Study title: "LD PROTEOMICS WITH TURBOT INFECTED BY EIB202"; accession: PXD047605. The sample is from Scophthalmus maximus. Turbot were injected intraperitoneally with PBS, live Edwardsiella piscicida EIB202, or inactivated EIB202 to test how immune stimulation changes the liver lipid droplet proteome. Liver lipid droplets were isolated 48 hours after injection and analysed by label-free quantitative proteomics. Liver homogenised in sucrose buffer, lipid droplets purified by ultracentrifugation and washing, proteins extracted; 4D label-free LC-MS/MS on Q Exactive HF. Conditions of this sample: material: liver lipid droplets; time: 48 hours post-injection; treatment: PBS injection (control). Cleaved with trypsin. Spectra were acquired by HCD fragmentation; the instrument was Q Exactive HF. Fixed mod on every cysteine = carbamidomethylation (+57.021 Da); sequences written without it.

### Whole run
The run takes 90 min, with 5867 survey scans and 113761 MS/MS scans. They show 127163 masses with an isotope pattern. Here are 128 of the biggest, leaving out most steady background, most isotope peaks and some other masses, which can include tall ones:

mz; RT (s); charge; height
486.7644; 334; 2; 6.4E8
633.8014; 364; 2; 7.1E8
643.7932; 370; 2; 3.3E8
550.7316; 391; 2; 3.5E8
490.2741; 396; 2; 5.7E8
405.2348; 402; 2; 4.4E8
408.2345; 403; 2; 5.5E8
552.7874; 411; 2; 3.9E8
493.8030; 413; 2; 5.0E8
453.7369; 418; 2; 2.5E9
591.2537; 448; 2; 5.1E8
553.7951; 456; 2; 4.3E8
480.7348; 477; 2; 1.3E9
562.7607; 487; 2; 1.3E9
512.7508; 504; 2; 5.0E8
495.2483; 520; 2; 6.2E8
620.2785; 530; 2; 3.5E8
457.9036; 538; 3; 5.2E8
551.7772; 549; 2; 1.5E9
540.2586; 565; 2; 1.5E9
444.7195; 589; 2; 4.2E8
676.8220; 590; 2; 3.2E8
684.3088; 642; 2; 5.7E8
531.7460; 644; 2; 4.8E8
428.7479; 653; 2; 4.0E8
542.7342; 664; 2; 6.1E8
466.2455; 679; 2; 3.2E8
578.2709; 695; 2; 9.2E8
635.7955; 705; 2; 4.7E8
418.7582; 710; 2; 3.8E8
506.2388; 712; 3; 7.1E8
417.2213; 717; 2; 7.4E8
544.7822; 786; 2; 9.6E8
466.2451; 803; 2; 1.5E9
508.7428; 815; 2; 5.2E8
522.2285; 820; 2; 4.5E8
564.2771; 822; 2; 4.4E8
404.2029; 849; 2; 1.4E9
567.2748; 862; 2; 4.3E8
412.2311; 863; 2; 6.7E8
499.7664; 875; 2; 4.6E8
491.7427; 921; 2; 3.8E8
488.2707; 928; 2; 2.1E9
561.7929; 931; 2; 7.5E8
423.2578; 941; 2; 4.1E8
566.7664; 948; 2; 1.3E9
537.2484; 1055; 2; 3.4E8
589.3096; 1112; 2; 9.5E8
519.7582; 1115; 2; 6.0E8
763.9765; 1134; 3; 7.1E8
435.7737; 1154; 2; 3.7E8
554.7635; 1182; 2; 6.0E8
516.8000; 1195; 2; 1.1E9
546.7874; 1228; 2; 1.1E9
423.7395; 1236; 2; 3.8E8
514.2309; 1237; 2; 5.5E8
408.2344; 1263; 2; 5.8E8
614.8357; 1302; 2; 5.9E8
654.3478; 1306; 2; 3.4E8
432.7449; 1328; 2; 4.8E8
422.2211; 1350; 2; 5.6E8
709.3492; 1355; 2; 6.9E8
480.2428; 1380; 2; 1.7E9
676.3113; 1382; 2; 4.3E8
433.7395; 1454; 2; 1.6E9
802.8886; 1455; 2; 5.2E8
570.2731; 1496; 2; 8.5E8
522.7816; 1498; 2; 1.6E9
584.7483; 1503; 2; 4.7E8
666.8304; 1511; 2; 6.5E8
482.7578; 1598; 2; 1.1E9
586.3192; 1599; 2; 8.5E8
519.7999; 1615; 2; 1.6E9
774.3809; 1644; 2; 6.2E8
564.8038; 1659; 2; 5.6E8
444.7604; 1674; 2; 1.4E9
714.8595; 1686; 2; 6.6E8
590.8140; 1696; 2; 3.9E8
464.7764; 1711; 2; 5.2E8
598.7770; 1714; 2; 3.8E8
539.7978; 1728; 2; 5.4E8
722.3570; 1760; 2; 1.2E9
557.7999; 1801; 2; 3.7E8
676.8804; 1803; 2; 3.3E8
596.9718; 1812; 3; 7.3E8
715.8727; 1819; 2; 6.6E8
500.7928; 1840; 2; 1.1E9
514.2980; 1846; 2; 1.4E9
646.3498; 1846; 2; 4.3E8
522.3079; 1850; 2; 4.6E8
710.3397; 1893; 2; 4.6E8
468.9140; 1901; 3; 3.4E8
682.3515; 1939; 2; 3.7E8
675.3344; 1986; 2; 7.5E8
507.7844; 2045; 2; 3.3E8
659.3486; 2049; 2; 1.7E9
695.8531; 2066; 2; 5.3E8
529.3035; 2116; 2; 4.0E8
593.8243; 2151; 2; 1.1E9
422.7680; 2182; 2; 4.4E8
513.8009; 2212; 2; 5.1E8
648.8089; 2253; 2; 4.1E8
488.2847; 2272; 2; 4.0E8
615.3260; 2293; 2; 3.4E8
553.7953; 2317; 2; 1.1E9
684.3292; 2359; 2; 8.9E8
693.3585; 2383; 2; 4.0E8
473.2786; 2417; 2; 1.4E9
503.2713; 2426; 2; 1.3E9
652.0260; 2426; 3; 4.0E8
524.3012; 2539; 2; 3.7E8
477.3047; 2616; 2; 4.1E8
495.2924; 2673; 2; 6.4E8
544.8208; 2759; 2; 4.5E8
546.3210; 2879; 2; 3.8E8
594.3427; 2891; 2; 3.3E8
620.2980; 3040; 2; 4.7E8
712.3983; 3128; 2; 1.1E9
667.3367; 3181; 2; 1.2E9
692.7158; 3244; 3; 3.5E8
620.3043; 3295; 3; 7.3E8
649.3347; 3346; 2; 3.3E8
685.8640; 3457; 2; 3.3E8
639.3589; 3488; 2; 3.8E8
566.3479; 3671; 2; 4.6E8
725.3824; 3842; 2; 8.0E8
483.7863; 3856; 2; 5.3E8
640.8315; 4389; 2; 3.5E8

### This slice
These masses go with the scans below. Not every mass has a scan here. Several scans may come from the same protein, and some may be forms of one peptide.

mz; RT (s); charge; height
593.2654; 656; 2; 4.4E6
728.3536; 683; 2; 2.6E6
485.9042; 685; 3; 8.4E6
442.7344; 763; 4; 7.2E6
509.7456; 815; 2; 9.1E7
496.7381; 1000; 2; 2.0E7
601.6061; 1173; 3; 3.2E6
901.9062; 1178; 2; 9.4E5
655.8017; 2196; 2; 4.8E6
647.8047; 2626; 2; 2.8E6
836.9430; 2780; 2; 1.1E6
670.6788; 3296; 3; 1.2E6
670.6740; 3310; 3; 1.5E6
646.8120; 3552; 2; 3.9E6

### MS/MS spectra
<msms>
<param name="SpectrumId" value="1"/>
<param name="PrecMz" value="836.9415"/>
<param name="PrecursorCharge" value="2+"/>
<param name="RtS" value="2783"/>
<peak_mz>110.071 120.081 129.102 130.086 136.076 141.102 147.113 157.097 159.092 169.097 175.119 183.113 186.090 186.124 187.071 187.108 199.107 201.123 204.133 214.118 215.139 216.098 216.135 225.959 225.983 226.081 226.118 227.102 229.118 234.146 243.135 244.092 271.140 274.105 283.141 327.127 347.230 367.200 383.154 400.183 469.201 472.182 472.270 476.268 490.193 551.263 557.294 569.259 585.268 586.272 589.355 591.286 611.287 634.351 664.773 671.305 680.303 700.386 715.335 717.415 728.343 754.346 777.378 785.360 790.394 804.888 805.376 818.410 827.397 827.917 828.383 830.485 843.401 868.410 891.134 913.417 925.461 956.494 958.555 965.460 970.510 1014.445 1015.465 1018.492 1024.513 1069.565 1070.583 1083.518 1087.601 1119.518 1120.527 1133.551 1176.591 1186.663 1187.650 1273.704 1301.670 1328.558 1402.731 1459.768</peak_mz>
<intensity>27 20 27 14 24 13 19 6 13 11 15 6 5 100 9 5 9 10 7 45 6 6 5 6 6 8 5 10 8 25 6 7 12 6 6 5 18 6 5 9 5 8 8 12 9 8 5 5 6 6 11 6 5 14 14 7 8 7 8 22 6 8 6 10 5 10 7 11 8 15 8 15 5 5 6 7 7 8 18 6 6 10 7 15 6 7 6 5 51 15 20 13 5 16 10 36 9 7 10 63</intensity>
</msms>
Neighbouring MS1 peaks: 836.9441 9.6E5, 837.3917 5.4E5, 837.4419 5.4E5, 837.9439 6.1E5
Assignment: NVGESVEQIQLEISK
Confidence in the match: firm, 99%
Source protein: Cathepsin B (ctsba, A0A8D3CDC9)
Fragment annotation: 129.102 y(1)-H2O | 130.086 y(1)-NH3 | 147.113 y(1) | 157.097 int VG | 169.097 int SV-H2O | 183.113 int IS-H2O | 186.124 a(2) | 187.071 int GE | 187.108 int SV | 201.123 int IS | 214.118 b(2) | 215.139 int LE-CO | 216.135 y(2)-H2O | 229.118 int VE | 234.146 y(2) | 243.135 int LE | 271.140 b(3) | 274.105 int GES | 347.230 y(3) | 383.154 b(4)-NH3 | 400.183 b(4) | 469.201 b(5)-H2O | 476.268 y(4) | 569.259 b(6)-NH3 | 589.355 y(5) | 700.386 y(6)-NH3 | 715.335 b(7) | 717.415 y(6) | 830.485 y(7) | 843.401 b(8) | 958.555 y(8) | 1070.583 y(9)-NH3 | 1087.601 y(9) | 1186.663 y(10) | 1273.704 y(11) | 1402.731 y(12) | 1459.768 y(13)

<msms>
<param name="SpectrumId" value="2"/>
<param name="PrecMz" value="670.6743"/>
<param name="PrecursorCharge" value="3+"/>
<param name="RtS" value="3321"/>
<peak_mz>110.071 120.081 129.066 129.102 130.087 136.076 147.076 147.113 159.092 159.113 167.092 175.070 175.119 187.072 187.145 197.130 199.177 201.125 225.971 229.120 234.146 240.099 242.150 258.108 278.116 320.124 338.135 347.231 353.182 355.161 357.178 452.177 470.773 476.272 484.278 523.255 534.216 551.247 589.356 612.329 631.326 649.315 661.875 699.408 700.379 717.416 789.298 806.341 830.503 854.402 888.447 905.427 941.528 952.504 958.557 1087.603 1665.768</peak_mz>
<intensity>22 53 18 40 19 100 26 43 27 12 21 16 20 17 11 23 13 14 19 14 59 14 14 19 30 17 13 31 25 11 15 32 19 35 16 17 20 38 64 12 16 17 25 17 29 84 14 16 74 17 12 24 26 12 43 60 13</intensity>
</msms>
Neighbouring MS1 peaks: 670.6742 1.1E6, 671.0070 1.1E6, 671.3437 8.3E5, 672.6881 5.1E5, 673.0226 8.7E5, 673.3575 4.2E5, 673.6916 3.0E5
Relative to scan 1, this peptide measures about 337.13 Da heavier. The peaks in common include that scan's y(2), y(3), y(4), y(5), y(6), y(7), y(8) and y(9). Shifted by that mass: that scan's b(2) to 551.247 (b(5) here).
Assignment: SSYNVGESVEQIQLEISK
Confidence in the match: firm, 99%
Source protein: Cathepsin B (ctsba, A0A8D3CDC9)
Fragment annotation: 129.102 y(1)-H2O | 130.087 y(1)-NH3 | 136.076 imm Y | 147.076 a(2) | 147.113 y(1) | 175.070 b(2) | 187.072 int GE | 201.125 int IS | 229.120 int VE | 234.146 y(2) | 240.099 int EQ-H2O | 242.150 int QI | 258.108 int EQ | 278.116 int YN | 320.124 b(3)-H2O | 338.135 b(3) | 347.231 y(3) | 357.178 int VEQ | 452.177 b(4) | 470.773 y(8)-H2O++ | 476.272 y(4) | 484.278 int IQLE | 523.255 a(5) | 534.216 b(5)-NH3 | 551.247 b(5) | 589.356 y(5) | 699.408 y(6)-H2O | 717.416 y(6) | 806.341 b(8)-H2O | 830.503 y(7) | 941.528 y(8)-NH3 | 958.557 y(8) | 1087.603 y(9)

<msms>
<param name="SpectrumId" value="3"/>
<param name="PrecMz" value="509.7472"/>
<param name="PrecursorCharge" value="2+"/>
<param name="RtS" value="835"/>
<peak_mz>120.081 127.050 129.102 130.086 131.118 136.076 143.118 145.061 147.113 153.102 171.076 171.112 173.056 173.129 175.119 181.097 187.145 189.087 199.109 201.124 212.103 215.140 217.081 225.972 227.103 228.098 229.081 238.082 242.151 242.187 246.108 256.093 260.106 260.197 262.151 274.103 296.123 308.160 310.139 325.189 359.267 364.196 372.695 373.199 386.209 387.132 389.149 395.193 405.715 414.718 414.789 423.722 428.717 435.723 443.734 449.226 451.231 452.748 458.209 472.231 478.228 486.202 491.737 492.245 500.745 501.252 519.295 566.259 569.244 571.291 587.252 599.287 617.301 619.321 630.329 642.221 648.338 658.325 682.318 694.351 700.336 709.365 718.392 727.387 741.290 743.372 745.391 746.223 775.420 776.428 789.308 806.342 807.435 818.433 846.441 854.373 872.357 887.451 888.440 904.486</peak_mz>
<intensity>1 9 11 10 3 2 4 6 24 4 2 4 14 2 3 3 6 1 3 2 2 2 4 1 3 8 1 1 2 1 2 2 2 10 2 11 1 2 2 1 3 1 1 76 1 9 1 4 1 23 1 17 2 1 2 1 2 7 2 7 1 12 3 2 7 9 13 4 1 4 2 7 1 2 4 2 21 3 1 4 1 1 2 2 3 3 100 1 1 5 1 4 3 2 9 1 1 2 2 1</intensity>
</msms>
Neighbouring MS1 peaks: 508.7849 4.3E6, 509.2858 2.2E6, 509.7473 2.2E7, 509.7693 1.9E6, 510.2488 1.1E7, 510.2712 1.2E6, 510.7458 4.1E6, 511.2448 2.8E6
Assignment: GDTPECVLK
Confidence in the match: firm, 99%
Source protein: Cathepsin B (ctsba, A0A8D3CDC9)
Fragment annotation: 129.102 y(1)-H2O | 130.086 y(1)-NH3 | 145.061 a(2) | 147.113 y(1) | 171.112 int TP-CO | 173.056 b(2) | 181.097 int TP-H2O | 189.087 int DT-CO | 199.109 int TP | 217.081 int DT | 227.103 int PE | 242.187 y(2)-H2O | 246.108 a(3) | 256.093 b(3)-H2O | 260.106 int CV | 260.197 y(2) | 274.103 b(3) | 359.267 y(3) | 364.196 y(6)-H2O++ | 373.199 y(6)++ | 387.132 int PEC | 389.149 int ECV | 414.718 y(7)-H2O++ | 423.722 y(7)++ | 472.231 y(8)-H2O++ | 486.202 int PECV | 500.745 precursor-H2O++ | 519.295 y(4) | 599.287 int PECVL | 630.329 y(5)-H2O | 642.221 b(6)-H2O | 648.338 y(5) | 727.387 y(6)-H2O | 741.290 b(7)-H2O | 745.391 y(6) | 846.441 y(7) | 854.373 b(8)-H2O

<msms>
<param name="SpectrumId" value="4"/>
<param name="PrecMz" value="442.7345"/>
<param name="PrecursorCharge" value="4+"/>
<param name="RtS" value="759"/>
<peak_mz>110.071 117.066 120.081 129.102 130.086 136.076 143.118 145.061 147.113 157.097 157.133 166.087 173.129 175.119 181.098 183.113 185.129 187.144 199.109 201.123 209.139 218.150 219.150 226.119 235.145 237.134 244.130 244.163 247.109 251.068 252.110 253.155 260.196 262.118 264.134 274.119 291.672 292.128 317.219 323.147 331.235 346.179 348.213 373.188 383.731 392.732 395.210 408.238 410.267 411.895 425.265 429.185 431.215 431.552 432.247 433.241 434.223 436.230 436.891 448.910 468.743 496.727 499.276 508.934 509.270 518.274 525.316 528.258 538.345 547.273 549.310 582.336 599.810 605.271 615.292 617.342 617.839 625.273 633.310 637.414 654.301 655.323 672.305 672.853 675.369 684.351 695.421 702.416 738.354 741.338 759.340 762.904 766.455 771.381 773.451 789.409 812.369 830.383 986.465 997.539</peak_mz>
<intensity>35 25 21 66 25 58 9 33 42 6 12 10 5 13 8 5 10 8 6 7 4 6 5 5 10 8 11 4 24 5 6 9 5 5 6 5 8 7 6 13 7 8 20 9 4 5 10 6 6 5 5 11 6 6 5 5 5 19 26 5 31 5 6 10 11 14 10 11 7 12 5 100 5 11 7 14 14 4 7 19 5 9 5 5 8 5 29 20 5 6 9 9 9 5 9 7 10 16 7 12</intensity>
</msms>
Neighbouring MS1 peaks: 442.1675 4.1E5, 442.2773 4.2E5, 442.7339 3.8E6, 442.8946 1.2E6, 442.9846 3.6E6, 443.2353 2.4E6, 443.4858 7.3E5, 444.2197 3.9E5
Assignment: SGVYQHVSGSALGGHAIK
Confidence in the match: firm, 99%
Source protein: Cathepsin B (ctsba, A0A8D3CDC9)
Fragment annotation: 110.071 imm H | 117.066 a(2) | 129.102 y(1)-H2O | 130.086 y(1)-NH3 | 136.076 imm Y | 145.061 b(2) | 147.113 y(1) | 157.097 int GV | 157.133 int AL-CO | 185.129 int AL | 209.139 int HV-CO | 226.119 b(3)-H2O | 237.134 int HV | 244.130 b(3) | 252.110 int GGH | 260.196 y(2) | 264.134 int YQ-CO | 291.672 y(6)++ | 292.128 int YQ | 323.147 int GGHA | 331.235 y(3) | 348.213 y(7)++ | 383.731 y(8)++ | 411.895 y(13)+++ | 499.276 y(11)++ | 508.934 y(15)+++ | 509.270 y(15)+++ isotope | 525.316 y(5) | 528.258 int VYQH | 582.336 y(6) | 617.342 y(13)++ | 617.839 y(13)++ isotope | 654.301 b(6)-H2O | 672.305 b(6) | 672.853 y(14)-NH3++ | 695.421 y(7) | 762.904 y(15)++ | 766.455 y(8) | 771.381 b(7) | 997.539 y(11)

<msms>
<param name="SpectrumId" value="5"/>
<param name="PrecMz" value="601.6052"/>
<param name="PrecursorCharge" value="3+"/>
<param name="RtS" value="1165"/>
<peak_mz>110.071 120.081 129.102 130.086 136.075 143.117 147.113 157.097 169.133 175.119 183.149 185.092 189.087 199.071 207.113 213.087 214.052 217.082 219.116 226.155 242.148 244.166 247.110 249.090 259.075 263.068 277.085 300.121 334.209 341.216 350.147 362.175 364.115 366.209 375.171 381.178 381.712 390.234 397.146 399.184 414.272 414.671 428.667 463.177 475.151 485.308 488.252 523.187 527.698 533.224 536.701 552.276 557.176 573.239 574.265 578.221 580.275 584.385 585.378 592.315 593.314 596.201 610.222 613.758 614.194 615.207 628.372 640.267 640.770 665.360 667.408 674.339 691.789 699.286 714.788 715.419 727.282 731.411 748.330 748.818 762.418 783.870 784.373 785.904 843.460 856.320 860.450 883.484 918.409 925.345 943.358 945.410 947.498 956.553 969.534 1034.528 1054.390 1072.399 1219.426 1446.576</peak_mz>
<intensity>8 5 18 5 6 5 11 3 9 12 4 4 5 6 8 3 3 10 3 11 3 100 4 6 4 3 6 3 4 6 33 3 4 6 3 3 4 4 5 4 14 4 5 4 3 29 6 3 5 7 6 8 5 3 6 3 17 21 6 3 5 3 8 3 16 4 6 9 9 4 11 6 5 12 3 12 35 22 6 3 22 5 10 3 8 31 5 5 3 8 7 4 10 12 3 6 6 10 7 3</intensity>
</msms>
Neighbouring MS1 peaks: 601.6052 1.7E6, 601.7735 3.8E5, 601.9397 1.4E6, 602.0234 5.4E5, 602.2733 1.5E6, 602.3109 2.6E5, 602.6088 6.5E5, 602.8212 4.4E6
Assignment: GSDHCGIESEM(+15.99)VAGIPK
Confidence in the match: firm, 99%
Source protein: Cathepsin B (ctsba, A0A8D3CDC9)
Fragment annotation: 110.071 imm H | 129.102 y(1)-H2O | 130.086 y(1)-NH3 | 147.113 y(1) | 189.087 int ES-CO | 199.071 int ES-H2O | 217.082 int ES | 219.116 int M(+15.99)V-CO | 226.155 y(2)-H2O | 242.148 int AGI | 244.166 y(2) | 247.110 int M(+15.99)V | 249.090 int EM(+15.99)-CO | 259.075 int EM(+15.99)-H2O | 277.085 int EM(+15.99) | 334.209 y(7)-CH4SO++ | 341.216 int VAGI | 364.115 int SEM(+15.99) | 366.209 y(7)++ | 375.171 int M(+15.99)VAG | 397.146 b(4) | 414.272 y(4) | 428.667 b(8)++ | 463.177 b(9)-H2O++ | 485.308 y(5) | 527.698 b(10)-H2O++ | 536.701 b(10)++ | 557.176 b(5) | 580.275 precursor-CH4SO+++ | 610.222 b(11)++ | 614.194 b(6) | 667.408 y(7)-CH4SO | 699.286 a(7) | 714.788 b(14)-H2O++ | 727.282 b(7) | 731.411 y(7) | 856.320 b(8) | 860.450 y(8) | 883.484 y(9)-CH4SO | 925.345 b(9)-H2O | 943.358 b(9) | 1054.390 b(10)-H2O | 1072.399 b(10) | 1219.426 b(11) | 1446.576 b(14)

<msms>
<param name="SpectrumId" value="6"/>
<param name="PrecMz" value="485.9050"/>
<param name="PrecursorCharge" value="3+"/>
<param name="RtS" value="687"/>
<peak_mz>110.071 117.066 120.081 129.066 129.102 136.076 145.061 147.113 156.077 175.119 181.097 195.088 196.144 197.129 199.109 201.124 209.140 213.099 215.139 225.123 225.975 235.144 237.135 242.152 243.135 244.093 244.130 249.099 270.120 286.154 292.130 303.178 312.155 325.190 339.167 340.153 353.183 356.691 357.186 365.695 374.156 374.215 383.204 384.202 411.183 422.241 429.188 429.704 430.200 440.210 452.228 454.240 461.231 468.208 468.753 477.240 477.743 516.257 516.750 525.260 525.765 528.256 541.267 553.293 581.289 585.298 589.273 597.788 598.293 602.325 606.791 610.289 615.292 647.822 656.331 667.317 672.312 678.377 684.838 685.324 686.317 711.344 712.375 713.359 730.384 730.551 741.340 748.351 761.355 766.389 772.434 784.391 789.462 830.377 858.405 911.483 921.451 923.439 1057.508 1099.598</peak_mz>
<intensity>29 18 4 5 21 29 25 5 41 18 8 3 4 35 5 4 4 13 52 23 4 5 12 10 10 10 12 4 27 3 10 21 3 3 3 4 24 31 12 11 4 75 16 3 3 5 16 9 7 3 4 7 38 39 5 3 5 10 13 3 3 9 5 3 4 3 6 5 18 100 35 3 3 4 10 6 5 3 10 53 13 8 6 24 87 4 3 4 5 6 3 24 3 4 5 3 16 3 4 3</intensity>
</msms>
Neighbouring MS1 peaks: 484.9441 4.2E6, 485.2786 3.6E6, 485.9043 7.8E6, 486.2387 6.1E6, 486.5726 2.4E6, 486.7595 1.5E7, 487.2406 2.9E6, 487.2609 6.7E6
Against scan 4, the neutral mass is about 312.22 Da lighter. Recurring here: that scan's b(2), b(3) and b(6). Shifted by that mass: scan 4's y(5) to 213.099 (y(2) here), y(6) to 270.120 (y(3) here), y(7) to 383.204 (y(4) here), y(8) to 454.240 (y(5) here), y(11) to 685.324 (y(8) here).
Assignment: SGVYQHVSGSALGGH
Confidence in the match: firm, 99%
Source protein: Cathepsin B (ctsba, A0A8D3CDC9)
Fragment annotation: 110.071 imm H | 117.066 a(2) | 136.076 imm Y | 145.061 b(2) | 156.077 y(1) | 195.088 y(2)-H2O | 213.099 y(2) | 242.152 int ALG | 244.130 b(3) | 270.120 y(3) | 383.204 y(4) | 429.188 int YQH | 429.704 b(8)++ | 452.228 y(10)-H2O++ | 454.240 y(5) | 461.231 y(10)++ | 516.257 y(11)-H2O++ | 516.750 y(11)-NH3++ | 525.260 y(11)++ | 525.765 y(11)++ isotope | 528.256 b(11)-H2O++ | 541.267 y(6) | 597.788 y(12)-H2O++ | 598.293 y(7) | 606.791 y(12)++ | 647.822 y(13)-NH3++ | 656.331 y(13)++ | 667.317 y(8)-H2O | 672.312 b(6) | 684.838 y(14)++ | 685.324 y(8) | 766.389 y(9)-H2O | 784.391 y(9) | 858.405 b(8) | 921.451 y(10)

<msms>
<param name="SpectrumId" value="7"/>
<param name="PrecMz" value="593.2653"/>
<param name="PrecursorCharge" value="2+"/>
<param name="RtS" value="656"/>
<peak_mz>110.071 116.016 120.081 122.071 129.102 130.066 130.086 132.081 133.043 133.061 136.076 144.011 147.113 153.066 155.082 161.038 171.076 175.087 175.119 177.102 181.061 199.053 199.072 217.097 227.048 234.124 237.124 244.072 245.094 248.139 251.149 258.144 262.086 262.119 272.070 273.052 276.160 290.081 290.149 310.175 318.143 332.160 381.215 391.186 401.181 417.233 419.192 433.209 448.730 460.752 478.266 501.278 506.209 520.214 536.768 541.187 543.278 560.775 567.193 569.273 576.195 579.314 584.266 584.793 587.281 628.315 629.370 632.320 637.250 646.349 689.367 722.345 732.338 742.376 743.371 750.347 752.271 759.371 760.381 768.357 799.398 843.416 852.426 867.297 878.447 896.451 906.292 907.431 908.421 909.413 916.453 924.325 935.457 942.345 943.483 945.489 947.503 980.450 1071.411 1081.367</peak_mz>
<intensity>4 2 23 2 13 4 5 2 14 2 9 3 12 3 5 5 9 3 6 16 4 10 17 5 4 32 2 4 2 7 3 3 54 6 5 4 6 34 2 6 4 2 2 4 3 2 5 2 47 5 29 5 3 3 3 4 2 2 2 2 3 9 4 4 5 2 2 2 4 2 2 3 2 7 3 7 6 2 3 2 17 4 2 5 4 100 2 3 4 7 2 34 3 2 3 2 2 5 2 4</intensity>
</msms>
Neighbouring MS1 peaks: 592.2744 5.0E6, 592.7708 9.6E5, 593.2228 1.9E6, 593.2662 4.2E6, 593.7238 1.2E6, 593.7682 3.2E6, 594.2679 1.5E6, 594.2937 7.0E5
Assignment: CEPGYTPAYK
Confidence in the match: firm, 99%
Source protein: Cathepsin B (ctsba, A0A8D3CDC9)
Fragment annotation: 129.102 y(1)-H2O | 130.086 y(1)-NH3 | 133.043 a(1) | 136.076 imm Y | 147.113 y(1) | 155.082 int PG | 262.086 a(2) | 272.070 b(2)-H2O | 290.081 b(2) | 310.175 y(2) | 318.143 int PGY | 332.160 int PAY | 381.215 y(3) | 419.192 int PGYT | 433.209 int YTPA | 448.730 y(8)++ | 478.266 y(4) | 579.314 y(5) | 584.266 precursor-H2O++ | 587.281 int PGYTPA | 742.376 y(6) | 799.398 y(7) | 878.447 y(8)-H2O | 896.451 y(8)

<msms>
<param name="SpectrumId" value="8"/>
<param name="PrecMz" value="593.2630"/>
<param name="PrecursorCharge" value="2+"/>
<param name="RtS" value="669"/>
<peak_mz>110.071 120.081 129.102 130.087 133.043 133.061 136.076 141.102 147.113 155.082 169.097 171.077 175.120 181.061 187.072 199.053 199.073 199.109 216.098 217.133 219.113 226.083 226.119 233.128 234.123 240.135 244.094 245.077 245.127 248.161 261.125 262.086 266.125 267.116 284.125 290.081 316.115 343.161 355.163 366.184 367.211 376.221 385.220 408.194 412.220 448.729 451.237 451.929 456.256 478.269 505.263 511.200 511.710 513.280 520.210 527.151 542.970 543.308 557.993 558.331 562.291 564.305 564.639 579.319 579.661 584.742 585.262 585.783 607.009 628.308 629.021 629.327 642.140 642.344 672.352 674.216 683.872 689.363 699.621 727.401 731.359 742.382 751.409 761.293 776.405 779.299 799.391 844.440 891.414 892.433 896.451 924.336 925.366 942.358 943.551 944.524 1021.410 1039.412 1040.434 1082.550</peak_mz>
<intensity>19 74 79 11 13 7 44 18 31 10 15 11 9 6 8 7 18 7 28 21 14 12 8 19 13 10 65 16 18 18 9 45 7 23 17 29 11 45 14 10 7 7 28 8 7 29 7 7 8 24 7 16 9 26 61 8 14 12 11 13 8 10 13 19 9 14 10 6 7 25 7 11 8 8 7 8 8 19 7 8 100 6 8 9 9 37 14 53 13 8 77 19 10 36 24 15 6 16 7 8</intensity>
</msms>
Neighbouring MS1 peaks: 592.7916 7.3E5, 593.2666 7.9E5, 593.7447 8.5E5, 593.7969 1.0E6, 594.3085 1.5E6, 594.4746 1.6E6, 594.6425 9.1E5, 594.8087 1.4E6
The same precursor as scan 7 and at about the same time. The peaks in common include scan 7's b(2), y(1), y(4), y(5), y(6), y(7), y(8) and y(8)++.
Assignment: CEPGYTPAYK
Confidence in the match: good, 90%
Source protein: Cathepsin B (ctsba, A0A8D3CDC9)
Fragment annotation: 129.102 y(1)-H2O | 130.087 y(1)-NH3 | 133.043 a(1) | 136.076 imm Y | 147.113 y(1) | 262.086 a(2) | 284.125 int EPG | 290.081 b(2) | 448.729 y(8)++ | 478.269 y(4) | 562.291 y(5)-NH3 | 579.319 y(5) | 584.742 precursor-NH3++ | 742.382 y(6) | 799.391 y(7) | 896.451 y(8) | 1021.410 b(9)-H2O | 1039.412 b(9)

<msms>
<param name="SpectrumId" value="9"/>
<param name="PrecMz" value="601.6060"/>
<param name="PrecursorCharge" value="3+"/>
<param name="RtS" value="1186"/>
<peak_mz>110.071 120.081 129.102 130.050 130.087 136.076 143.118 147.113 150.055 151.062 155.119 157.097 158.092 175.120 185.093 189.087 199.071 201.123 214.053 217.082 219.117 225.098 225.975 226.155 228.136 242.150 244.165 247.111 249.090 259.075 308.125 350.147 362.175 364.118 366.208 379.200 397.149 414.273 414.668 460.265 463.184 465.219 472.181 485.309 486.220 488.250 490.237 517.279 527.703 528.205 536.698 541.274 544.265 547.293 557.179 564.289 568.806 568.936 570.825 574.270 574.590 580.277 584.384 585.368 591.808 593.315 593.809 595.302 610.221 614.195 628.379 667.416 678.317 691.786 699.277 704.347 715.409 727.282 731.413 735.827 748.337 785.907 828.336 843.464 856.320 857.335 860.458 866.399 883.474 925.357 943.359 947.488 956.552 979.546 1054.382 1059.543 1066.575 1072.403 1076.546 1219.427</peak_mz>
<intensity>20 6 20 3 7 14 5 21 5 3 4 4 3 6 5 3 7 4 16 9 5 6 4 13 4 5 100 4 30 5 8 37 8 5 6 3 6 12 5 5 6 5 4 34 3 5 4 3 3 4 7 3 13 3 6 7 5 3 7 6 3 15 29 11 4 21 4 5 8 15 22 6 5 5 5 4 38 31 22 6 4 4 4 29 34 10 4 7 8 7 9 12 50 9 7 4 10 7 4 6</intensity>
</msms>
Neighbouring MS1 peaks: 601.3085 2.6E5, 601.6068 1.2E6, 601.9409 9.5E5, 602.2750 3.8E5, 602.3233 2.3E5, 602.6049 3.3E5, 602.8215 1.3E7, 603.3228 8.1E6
Same precursor as scan 5 and at about the same time. Recurring here: that scan's b(11)++, y(1), y(2), y(4), y(5), y(7), y(7)++ and y(8).
Assignment: GSDHCGIESEM(+15.99)VAGIPK
Confidence in the match: firm, 99%
Source protein: Cathepsin B (ctsba, A0A8D3CDC9)
Fragment annotation: 110.071 imm H | 129.102 y(1)-H2O | 130.087 y(1)-NH3 | 147.113 y(1) | 189.087 int ES-CO | 199.071 int ES-H2O | 217.082 int ES | 219.117 int M(+15.99)V-CO | 226.155 y(2)-H2O | 228.136 int VAG | 242.150 int AGI | 244.165 y(2) | 247.111 int M(+15.99)V | 364.118 int SEM(+15.99) | 366.208 y(7)++ | 397.149 b(4) | 414.273 y(4) | 463.184 b(9)-H2O++ | 472.181 b(9)++ | 485.309 y(5) | 527.703 b(10)-H2O++ | 528.205 b(10)-H2O++ isotope | 536.698 b(10)++ | 557.179 b(5) | 580.277 precursor-CH4SO+++ | 584.384 y(6) | 595.302 y(11)++ | 610.221 b(11)++ | 614.195 b(6) | 667.416 y(7)-CH4SO | 727.282 b(7) | 731.413 y(7) | 828.336 a(8) | 856.320 b(8) | 860.458 y(8) | 925.357 b(9)-H2O | 943.359 b(9) | 947.488 y(9) | 1054.382 b(10)-H2O | 1072.403 b(10) | 1076.546 y(10) | 1219.427 b(11)

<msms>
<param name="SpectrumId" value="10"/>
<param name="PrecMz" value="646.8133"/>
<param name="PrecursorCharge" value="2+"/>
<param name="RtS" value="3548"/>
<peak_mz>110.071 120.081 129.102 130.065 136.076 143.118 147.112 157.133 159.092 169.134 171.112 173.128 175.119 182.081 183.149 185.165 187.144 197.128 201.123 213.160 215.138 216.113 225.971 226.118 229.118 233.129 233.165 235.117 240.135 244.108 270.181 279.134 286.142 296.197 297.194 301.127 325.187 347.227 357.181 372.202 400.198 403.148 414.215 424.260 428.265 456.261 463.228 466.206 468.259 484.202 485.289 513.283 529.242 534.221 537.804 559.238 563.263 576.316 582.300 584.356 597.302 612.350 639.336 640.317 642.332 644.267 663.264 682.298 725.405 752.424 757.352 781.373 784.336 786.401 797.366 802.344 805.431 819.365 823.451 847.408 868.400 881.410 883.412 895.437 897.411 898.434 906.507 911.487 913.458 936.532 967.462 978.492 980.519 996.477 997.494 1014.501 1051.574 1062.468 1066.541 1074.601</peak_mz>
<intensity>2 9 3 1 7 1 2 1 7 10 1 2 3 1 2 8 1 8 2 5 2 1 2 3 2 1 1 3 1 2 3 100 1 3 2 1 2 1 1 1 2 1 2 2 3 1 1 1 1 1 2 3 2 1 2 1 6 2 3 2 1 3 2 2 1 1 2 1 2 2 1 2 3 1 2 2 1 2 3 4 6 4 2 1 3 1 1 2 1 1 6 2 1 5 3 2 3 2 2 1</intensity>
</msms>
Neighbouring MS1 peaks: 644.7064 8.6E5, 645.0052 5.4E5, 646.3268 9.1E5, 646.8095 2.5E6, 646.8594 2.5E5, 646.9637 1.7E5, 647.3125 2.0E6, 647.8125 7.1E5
Assignment: VLGWGVEDGTPY
Confidence in the match: firm, 99%
Source protein: Cathepsin B (ctsba, A0A8D3CDC9)
Fragment annotation: 136.076 imm Y | 143.118 int LG-CO | 159.092 imm W | 171.112 int LG | 182.081 y(1) | 185.165 a(2) | 201.123 int VE-CO | 213.160 b(2) | 216.113 int GW-CO | 229.118 int VE | 244.108 int GW | 270.181 b(3) | 279.134 y(2) | 286.142 int GVE | 301.127 int GWG | 400.198 int GWGV | 403.148 int EDGT | 414.215 int LGWG | 428.265 a(4) | 456.261 b(4) | 485.289 a(5) | 513.283 b(5) | 534.221 y(5)-H2O | 584.356 a(6) | 612.350 b(6) | 663.264 y(6)-H2O | 895.437 b(9)-H2O | 996.477 b(10)-H2O

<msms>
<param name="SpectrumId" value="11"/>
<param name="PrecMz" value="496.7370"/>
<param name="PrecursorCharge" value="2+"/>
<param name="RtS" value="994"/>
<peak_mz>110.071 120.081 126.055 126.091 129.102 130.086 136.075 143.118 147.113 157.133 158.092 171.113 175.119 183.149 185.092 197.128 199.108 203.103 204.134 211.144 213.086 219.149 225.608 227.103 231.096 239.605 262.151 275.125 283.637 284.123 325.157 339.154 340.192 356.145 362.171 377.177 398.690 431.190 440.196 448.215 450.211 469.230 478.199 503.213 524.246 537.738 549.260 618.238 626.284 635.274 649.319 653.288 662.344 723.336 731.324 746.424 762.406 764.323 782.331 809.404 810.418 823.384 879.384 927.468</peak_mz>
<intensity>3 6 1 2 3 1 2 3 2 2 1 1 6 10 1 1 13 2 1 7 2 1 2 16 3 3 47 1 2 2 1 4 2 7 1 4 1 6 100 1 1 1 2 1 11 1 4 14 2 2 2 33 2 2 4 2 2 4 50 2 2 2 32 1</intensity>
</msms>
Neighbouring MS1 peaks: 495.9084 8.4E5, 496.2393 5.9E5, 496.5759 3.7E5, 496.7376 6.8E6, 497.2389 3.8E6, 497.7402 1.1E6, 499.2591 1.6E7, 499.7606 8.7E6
Assignment: LPEEFDSR
Confidence in the match: firm, 99%
Source protein: Cathepsin B (ctsba, A0A8D3CDC9)
Fragment annotation: 120.081 imm F | 158.092 y(1)-NH3 | 175.119 y(1) | 183.149 a(2) | 199.108 int PE-CO | 211.144 b(2) | 227.103 int PE | 262.151 y(2) | 356.145 int PEE | 377.177 y(3) | 431.190 y(7)-H2O++ | 440.196 y(7)++ | 469.230 b(4) | 503.213 int PEEF | 524.246 y(4) | 618.238 int PEEFD | 635.274 y(5)-H2O | 653.288 y(5) | 731.324 b(6) | 764.323 y(6)-H2O | 782.331 y(6) | 879.384 y(7)

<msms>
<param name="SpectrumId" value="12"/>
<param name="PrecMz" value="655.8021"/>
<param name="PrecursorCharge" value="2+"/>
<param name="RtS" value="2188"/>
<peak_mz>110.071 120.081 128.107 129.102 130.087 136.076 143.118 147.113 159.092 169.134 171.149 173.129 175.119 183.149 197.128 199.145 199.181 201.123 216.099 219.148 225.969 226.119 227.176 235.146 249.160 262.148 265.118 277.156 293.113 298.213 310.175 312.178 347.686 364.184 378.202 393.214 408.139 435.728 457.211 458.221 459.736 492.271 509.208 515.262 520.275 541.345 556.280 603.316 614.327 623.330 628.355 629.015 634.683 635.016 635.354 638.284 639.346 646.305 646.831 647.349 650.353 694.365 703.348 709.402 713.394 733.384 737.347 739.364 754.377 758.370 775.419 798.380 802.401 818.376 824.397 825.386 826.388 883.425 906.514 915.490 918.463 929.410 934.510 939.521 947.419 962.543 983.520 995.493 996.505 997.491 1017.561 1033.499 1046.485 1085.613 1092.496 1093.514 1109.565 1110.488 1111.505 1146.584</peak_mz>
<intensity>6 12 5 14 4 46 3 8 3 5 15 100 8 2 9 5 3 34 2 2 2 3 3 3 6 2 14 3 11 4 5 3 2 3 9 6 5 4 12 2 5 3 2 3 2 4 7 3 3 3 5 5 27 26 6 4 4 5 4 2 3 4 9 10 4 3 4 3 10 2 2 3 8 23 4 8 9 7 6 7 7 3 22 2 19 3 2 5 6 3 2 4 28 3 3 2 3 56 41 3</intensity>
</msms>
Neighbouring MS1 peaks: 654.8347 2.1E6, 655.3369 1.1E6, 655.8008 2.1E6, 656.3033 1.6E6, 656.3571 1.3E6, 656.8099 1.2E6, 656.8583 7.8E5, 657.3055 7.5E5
Assignment: TVYEDFVM(+15.99)YK
Confidence in the match: firm, 99%
Source protein: Cathepsin B (ctsba, A0A8D3CDC9)
Fragment annotation: 120.081 imm F | 129.102 y(1)-H2O | 130.087 y(1)-NH3 | 136.076 imm Y | 147.113 y(1) | 173.129 a(2) | 201.123 b(2) | 310.175 y(2) | 364.184 b(3) | 393.214 y(3)-CH4SO | 408.139 int YED | 457.211 y(3) | 509.208 int DFVM(+15.99) | 556.280 y(4) | 639.346 y(5)-CH4SO | 703.348 y(5) | 754.377 y(6)-CH4SO | 818.376 y(6) | 883.425 y(7)-CH4SO | 929.410 y(7)-H2O | 947.419 y(7) | 1046.485 y(8)-CH4SO | 1110.488 y(8)

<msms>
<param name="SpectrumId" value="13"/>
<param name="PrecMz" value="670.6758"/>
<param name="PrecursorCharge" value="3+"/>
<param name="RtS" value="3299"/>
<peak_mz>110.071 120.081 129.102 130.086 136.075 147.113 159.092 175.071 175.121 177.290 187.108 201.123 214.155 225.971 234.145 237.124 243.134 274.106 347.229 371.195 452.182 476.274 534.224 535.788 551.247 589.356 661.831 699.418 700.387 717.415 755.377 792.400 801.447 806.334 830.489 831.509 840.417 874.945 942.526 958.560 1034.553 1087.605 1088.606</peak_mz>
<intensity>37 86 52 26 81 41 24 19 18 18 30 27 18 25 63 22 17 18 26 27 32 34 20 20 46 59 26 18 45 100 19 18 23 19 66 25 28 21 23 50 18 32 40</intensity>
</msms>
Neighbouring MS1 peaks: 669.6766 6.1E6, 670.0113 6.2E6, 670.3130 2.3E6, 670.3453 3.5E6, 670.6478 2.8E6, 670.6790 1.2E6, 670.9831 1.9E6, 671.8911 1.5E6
Same precursor as scan 2 and at about the same time. Shared peaks include that scan's y(1), y(2), y(3), y(4), y(5), y(6), y(8) and y(9).
Assignment: SSYNVGESVEQIQLEISK
Confidence in the match: firm, 99%
Source protein: Cathepsin B (ctsba, A0A8D3CDC9)
Fragment annotation: 129.102 y(1)-H2O | 130.086 y(1)-NH3 | 136.075 imm Y | 147.113 y(1) | 175.071 b(2) | 187.108 int SV | 201.123 int IS | 234.145 y(2) | 243.134 int LE | 274.106 int GES | 347.229 y(3) | 371.195 int EQI | 452.182 b(4) | 476.274 y(4) | 534.224 b(5)-NH3 | 535.788 y(9)-NH3++ | 551.247 b(5) | 589.356 y(5) | 700.387 y(6)-NH3 | 717.415 y(6) | 806.334 b(8)-H2O | 958.560 y(8) | 1087.605 y(9) | 1088.606 y(9) isotope

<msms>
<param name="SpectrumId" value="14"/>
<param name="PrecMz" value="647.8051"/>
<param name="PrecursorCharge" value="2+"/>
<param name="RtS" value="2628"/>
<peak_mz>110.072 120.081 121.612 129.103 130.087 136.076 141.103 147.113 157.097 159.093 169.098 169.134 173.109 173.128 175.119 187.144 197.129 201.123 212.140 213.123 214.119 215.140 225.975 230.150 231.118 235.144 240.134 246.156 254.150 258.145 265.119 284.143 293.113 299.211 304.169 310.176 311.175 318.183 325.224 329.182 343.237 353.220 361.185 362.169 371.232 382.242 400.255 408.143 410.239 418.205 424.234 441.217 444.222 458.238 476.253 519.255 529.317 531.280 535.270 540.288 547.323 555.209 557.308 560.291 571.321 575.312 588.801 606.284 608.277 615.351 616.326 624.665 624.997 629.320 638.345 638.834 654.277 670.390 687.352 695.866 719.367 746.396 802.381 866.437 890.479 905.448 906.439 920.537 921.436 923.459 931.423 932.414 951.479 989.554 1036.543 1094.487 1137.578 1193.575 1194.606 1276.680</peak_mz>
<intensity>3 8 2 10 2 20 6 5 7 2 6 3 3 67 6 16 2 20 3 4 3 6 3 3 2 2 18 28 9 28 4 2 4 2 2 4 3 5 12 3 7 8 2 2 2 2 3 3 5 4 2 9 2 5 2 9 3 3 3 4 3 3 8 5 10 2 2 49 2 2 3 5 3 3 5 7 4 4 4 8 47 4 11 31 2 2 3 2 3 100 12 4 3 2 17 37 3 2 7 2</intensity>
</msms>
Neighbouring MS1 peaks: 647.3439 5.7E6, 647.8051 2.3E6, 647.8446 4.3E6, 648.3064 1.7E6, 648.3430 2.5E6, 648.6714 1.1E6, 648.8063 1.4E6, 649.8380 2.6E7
Compared with scan 12, this peptide measures about 15.99 Da lighter. The peaks in common include that scan's b(2), y(1) and y(2). Moved by the same mass: scan 12's y(3) to 441.217, y(4) to 540.288, y(5) to 687.352, y(6) to 802.381, y(7) to 931.423.
Assignment: TVYEDFVMYK
Confidence in the match: firm, 99%
Source protein: Cathepsin B (ctsba, A0A8D3CDC9)
Fragment annotation: 120.081 imm F | 129.103 y(1)-H2O | 130.087 y(1)-NH3 | 136.076 imm Y | 147.113 y(1) | 173.128 a(2) | 201.123 b(2) | 310.176 y(2) | 362.169 int DFV | 408.143 int YED | 441.217 y(3) | 540.288 y(4) | 555.209 int YEDF | 687.352 y(5) | 802.381 y(6) | 931.423 y(7) | 1094.487 y(8)

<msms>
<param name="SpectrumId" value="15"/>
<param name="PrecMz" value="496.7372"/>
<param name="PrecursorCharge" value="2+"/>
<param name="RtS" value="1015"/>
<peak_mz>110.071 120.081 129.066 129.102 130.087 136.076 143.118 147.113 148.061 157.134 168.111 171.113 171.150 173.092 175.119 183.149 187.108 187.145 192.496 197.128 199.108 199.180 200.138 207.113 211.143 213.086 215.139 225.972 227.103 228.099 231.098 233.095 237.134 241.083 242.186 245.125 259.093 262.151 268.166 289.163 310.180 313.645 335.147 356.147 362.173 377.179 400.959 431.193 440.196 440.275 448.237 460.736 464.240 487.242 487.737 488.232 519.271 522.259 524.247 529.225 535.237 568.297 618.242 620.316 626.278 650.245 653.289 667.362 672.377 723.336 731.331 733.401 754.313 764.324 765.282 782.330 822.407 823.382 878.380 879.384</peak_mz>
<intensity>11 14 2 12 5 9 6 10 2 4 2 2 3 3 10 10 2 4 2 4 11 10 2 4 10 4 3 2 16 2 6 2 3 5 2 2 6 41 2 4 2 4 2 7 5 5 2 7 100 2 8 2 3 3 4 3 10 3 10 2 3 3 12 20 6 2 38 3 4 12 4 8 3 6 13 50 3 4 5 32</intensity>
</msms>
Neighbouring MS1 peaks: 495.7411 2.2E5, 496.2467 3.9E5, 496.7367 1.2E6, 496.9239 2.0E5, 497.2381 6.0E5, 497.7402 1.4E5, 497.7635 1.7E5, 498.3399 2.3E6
The same precursor as scan 11 and at about the same time. The peaks in common include that scan's y(1), y(2), y(3), y(4), y(5), y(6), y(7) and y(7)++.
Assignment: LPEEFDSR
Confidence in the match: firm, 99%
Source protein: Cathepsin B (ctsba, A0A8D3CDC9)
Fragment annotation: 120.081 imm F | 175.119 y(1) | 183.149 a(2) | 199.108 int PE-CO | 211.143 b(2) | 227.103 int PE | 231.098 int EE-CO | 241.083 int EE-H2O | 245.125 y(2)-NH3 | 259.093 int EE | 262.151 y(2) | 356.147 int PEE | 377.179 y(3) | 431.193 y(7)-H2O++ | 440.196 y(7)++ | 487.737 precursor-H2O++ | 524.247 y(4) | 618.242 int PEEFD | 653.289 y(5) | 731.331 b(6) | 764.324 y(6)-H2O | 782.330 y(6) | 879.384 y(7)

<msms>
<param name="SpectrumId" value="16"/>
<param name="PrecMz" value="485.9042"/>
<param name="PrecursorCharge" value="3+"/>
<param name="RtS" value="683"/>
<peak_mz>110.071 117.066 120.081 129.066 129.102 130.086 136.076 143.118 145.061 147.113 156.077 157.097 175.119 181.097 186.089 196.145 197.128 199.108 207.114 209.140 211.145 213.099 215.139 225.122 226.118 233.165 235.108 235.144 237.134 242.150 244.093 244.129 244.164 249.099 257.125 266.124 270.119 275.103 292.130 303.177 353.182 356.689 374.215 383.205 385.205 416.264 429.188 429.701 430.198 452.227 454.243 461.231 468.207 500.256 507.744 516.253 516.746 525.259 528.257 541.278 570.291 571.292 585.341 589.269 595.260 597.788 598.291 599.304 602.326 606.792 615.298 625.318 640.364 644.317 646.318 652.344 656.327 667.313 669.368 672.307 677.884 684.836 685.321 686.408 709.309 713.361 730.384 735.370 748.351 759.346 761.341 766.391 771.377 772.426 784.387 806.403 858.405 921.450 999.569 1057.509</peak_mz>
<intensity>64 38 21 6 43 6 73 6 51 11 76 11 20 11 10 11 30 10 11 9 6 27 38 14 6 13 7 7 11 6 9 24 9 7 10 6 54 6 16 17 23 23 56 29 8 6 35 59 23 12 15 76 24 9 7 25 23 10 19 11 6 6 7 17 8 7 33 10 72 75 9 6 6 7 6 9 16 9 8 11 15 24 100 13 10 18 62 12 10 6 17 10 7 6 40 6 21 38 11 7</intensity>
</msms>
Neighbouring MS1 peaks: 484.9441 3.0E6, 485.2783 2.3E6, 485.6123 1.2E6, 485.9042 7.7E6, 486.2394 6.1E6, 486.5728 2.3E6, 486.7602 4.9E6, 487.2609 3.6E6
The same precursor as scan 6 and at about the same time. Shared peaks include that scan's y(8), y(9), y(10), y(10)++, y(11)++, y(12)++, y(13)++ and y(14)++.
Assignment: SGVYQHVSGSALGGH
Confidence in the match: firm, 99%
Source protein: Cathepsin B (ctsba, A0A8D3CDC9)
Fragment annotation: 110.071 imm H | 117.066 a(2) | 129.102 int GV-CO | 136.076 imm Y | 145.061 b(2) | 156.077 y(1) | 157.097 int GV | 209.140 int HV-CO | 213.099 y(2) | 226.118 b(3)-H2O | 237.134 int HV | 242.150 int ALG | 244.129 b(3) | 266.124 int QH | 270.119 y(3) | 292.130 int YQ | 383.205 y(4) | 429.188 int YQH | 429.701 b(8)++ | 452.227 y(10)-H2O++ | 454.243 y(5) | 461.231 y(10)++ | 516.253 y(11)-H2O++ | 516.746 y(11)-NH3++ | 525.259 y(11)++ | 528.257 b(11)-H2O++ | 541.278 y(6) | 597.788 y(12)-H2O++ | 598.291 y(7) | 606.792 y(12)++ | 644.317 a(6) | 656.327 y(13)++ | 667.313 y(8)-H2O | 672.307 b(6) | 684.836 y(14)++ | 685.321 y(8) | 766.391 y(9)-H2O | 771.377 b(7) | 784.387 y(9) | 858.405 b(8) | 921.450 y(10)

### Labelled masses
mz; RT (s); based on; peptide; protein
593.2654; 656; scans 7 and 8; CEPGYTPAYK; ctsba
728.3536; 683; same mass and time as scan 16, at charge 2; SGVYQHVSGSALGGH; ctsba
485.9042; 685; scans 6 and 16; SGVYQHVSGSALGGH; ctsba
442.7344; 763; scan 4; SGVYQHVSGSALGGHAIK; ctsba
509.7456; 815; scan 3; GDTPECVLK; ctsba
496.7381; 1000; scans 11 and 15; LPEEFDSR; ctsba
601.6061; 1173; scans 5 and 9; GSDHCGIESEM(+15.99)VAGIPK; ctsba
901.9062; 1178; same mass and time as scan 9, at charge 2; GSDHCGIESEM(+15.99)VAGIPK; ctsba
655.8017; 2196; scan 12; TVYEDFVM(+15.99)YK; ctsba
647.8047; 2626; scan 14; TVYEDFVMYK; ctsba
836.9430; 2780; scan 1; NVGESVEQIQLEISK; ctsba
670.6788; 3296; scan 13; SSYNVGESVEQIQLEISK; ctsba
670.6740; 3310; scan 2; SSYNVGESVEQIQLEISK; ctsba
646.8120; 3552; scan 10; VLGWGVEDGTPY; ctsba

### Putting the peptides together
- Scans 1, 2, 3, 4, 5, 6, 7, 8, 9, 10, 11, 12, 13, 14, 15 and 16: 10 peptides of Cathepsin B (ctsba, A0A8D3CDC9). These scans cover residues 89-96, 211-229, 237-254, 263-302 and 324-340 of its 340 residues.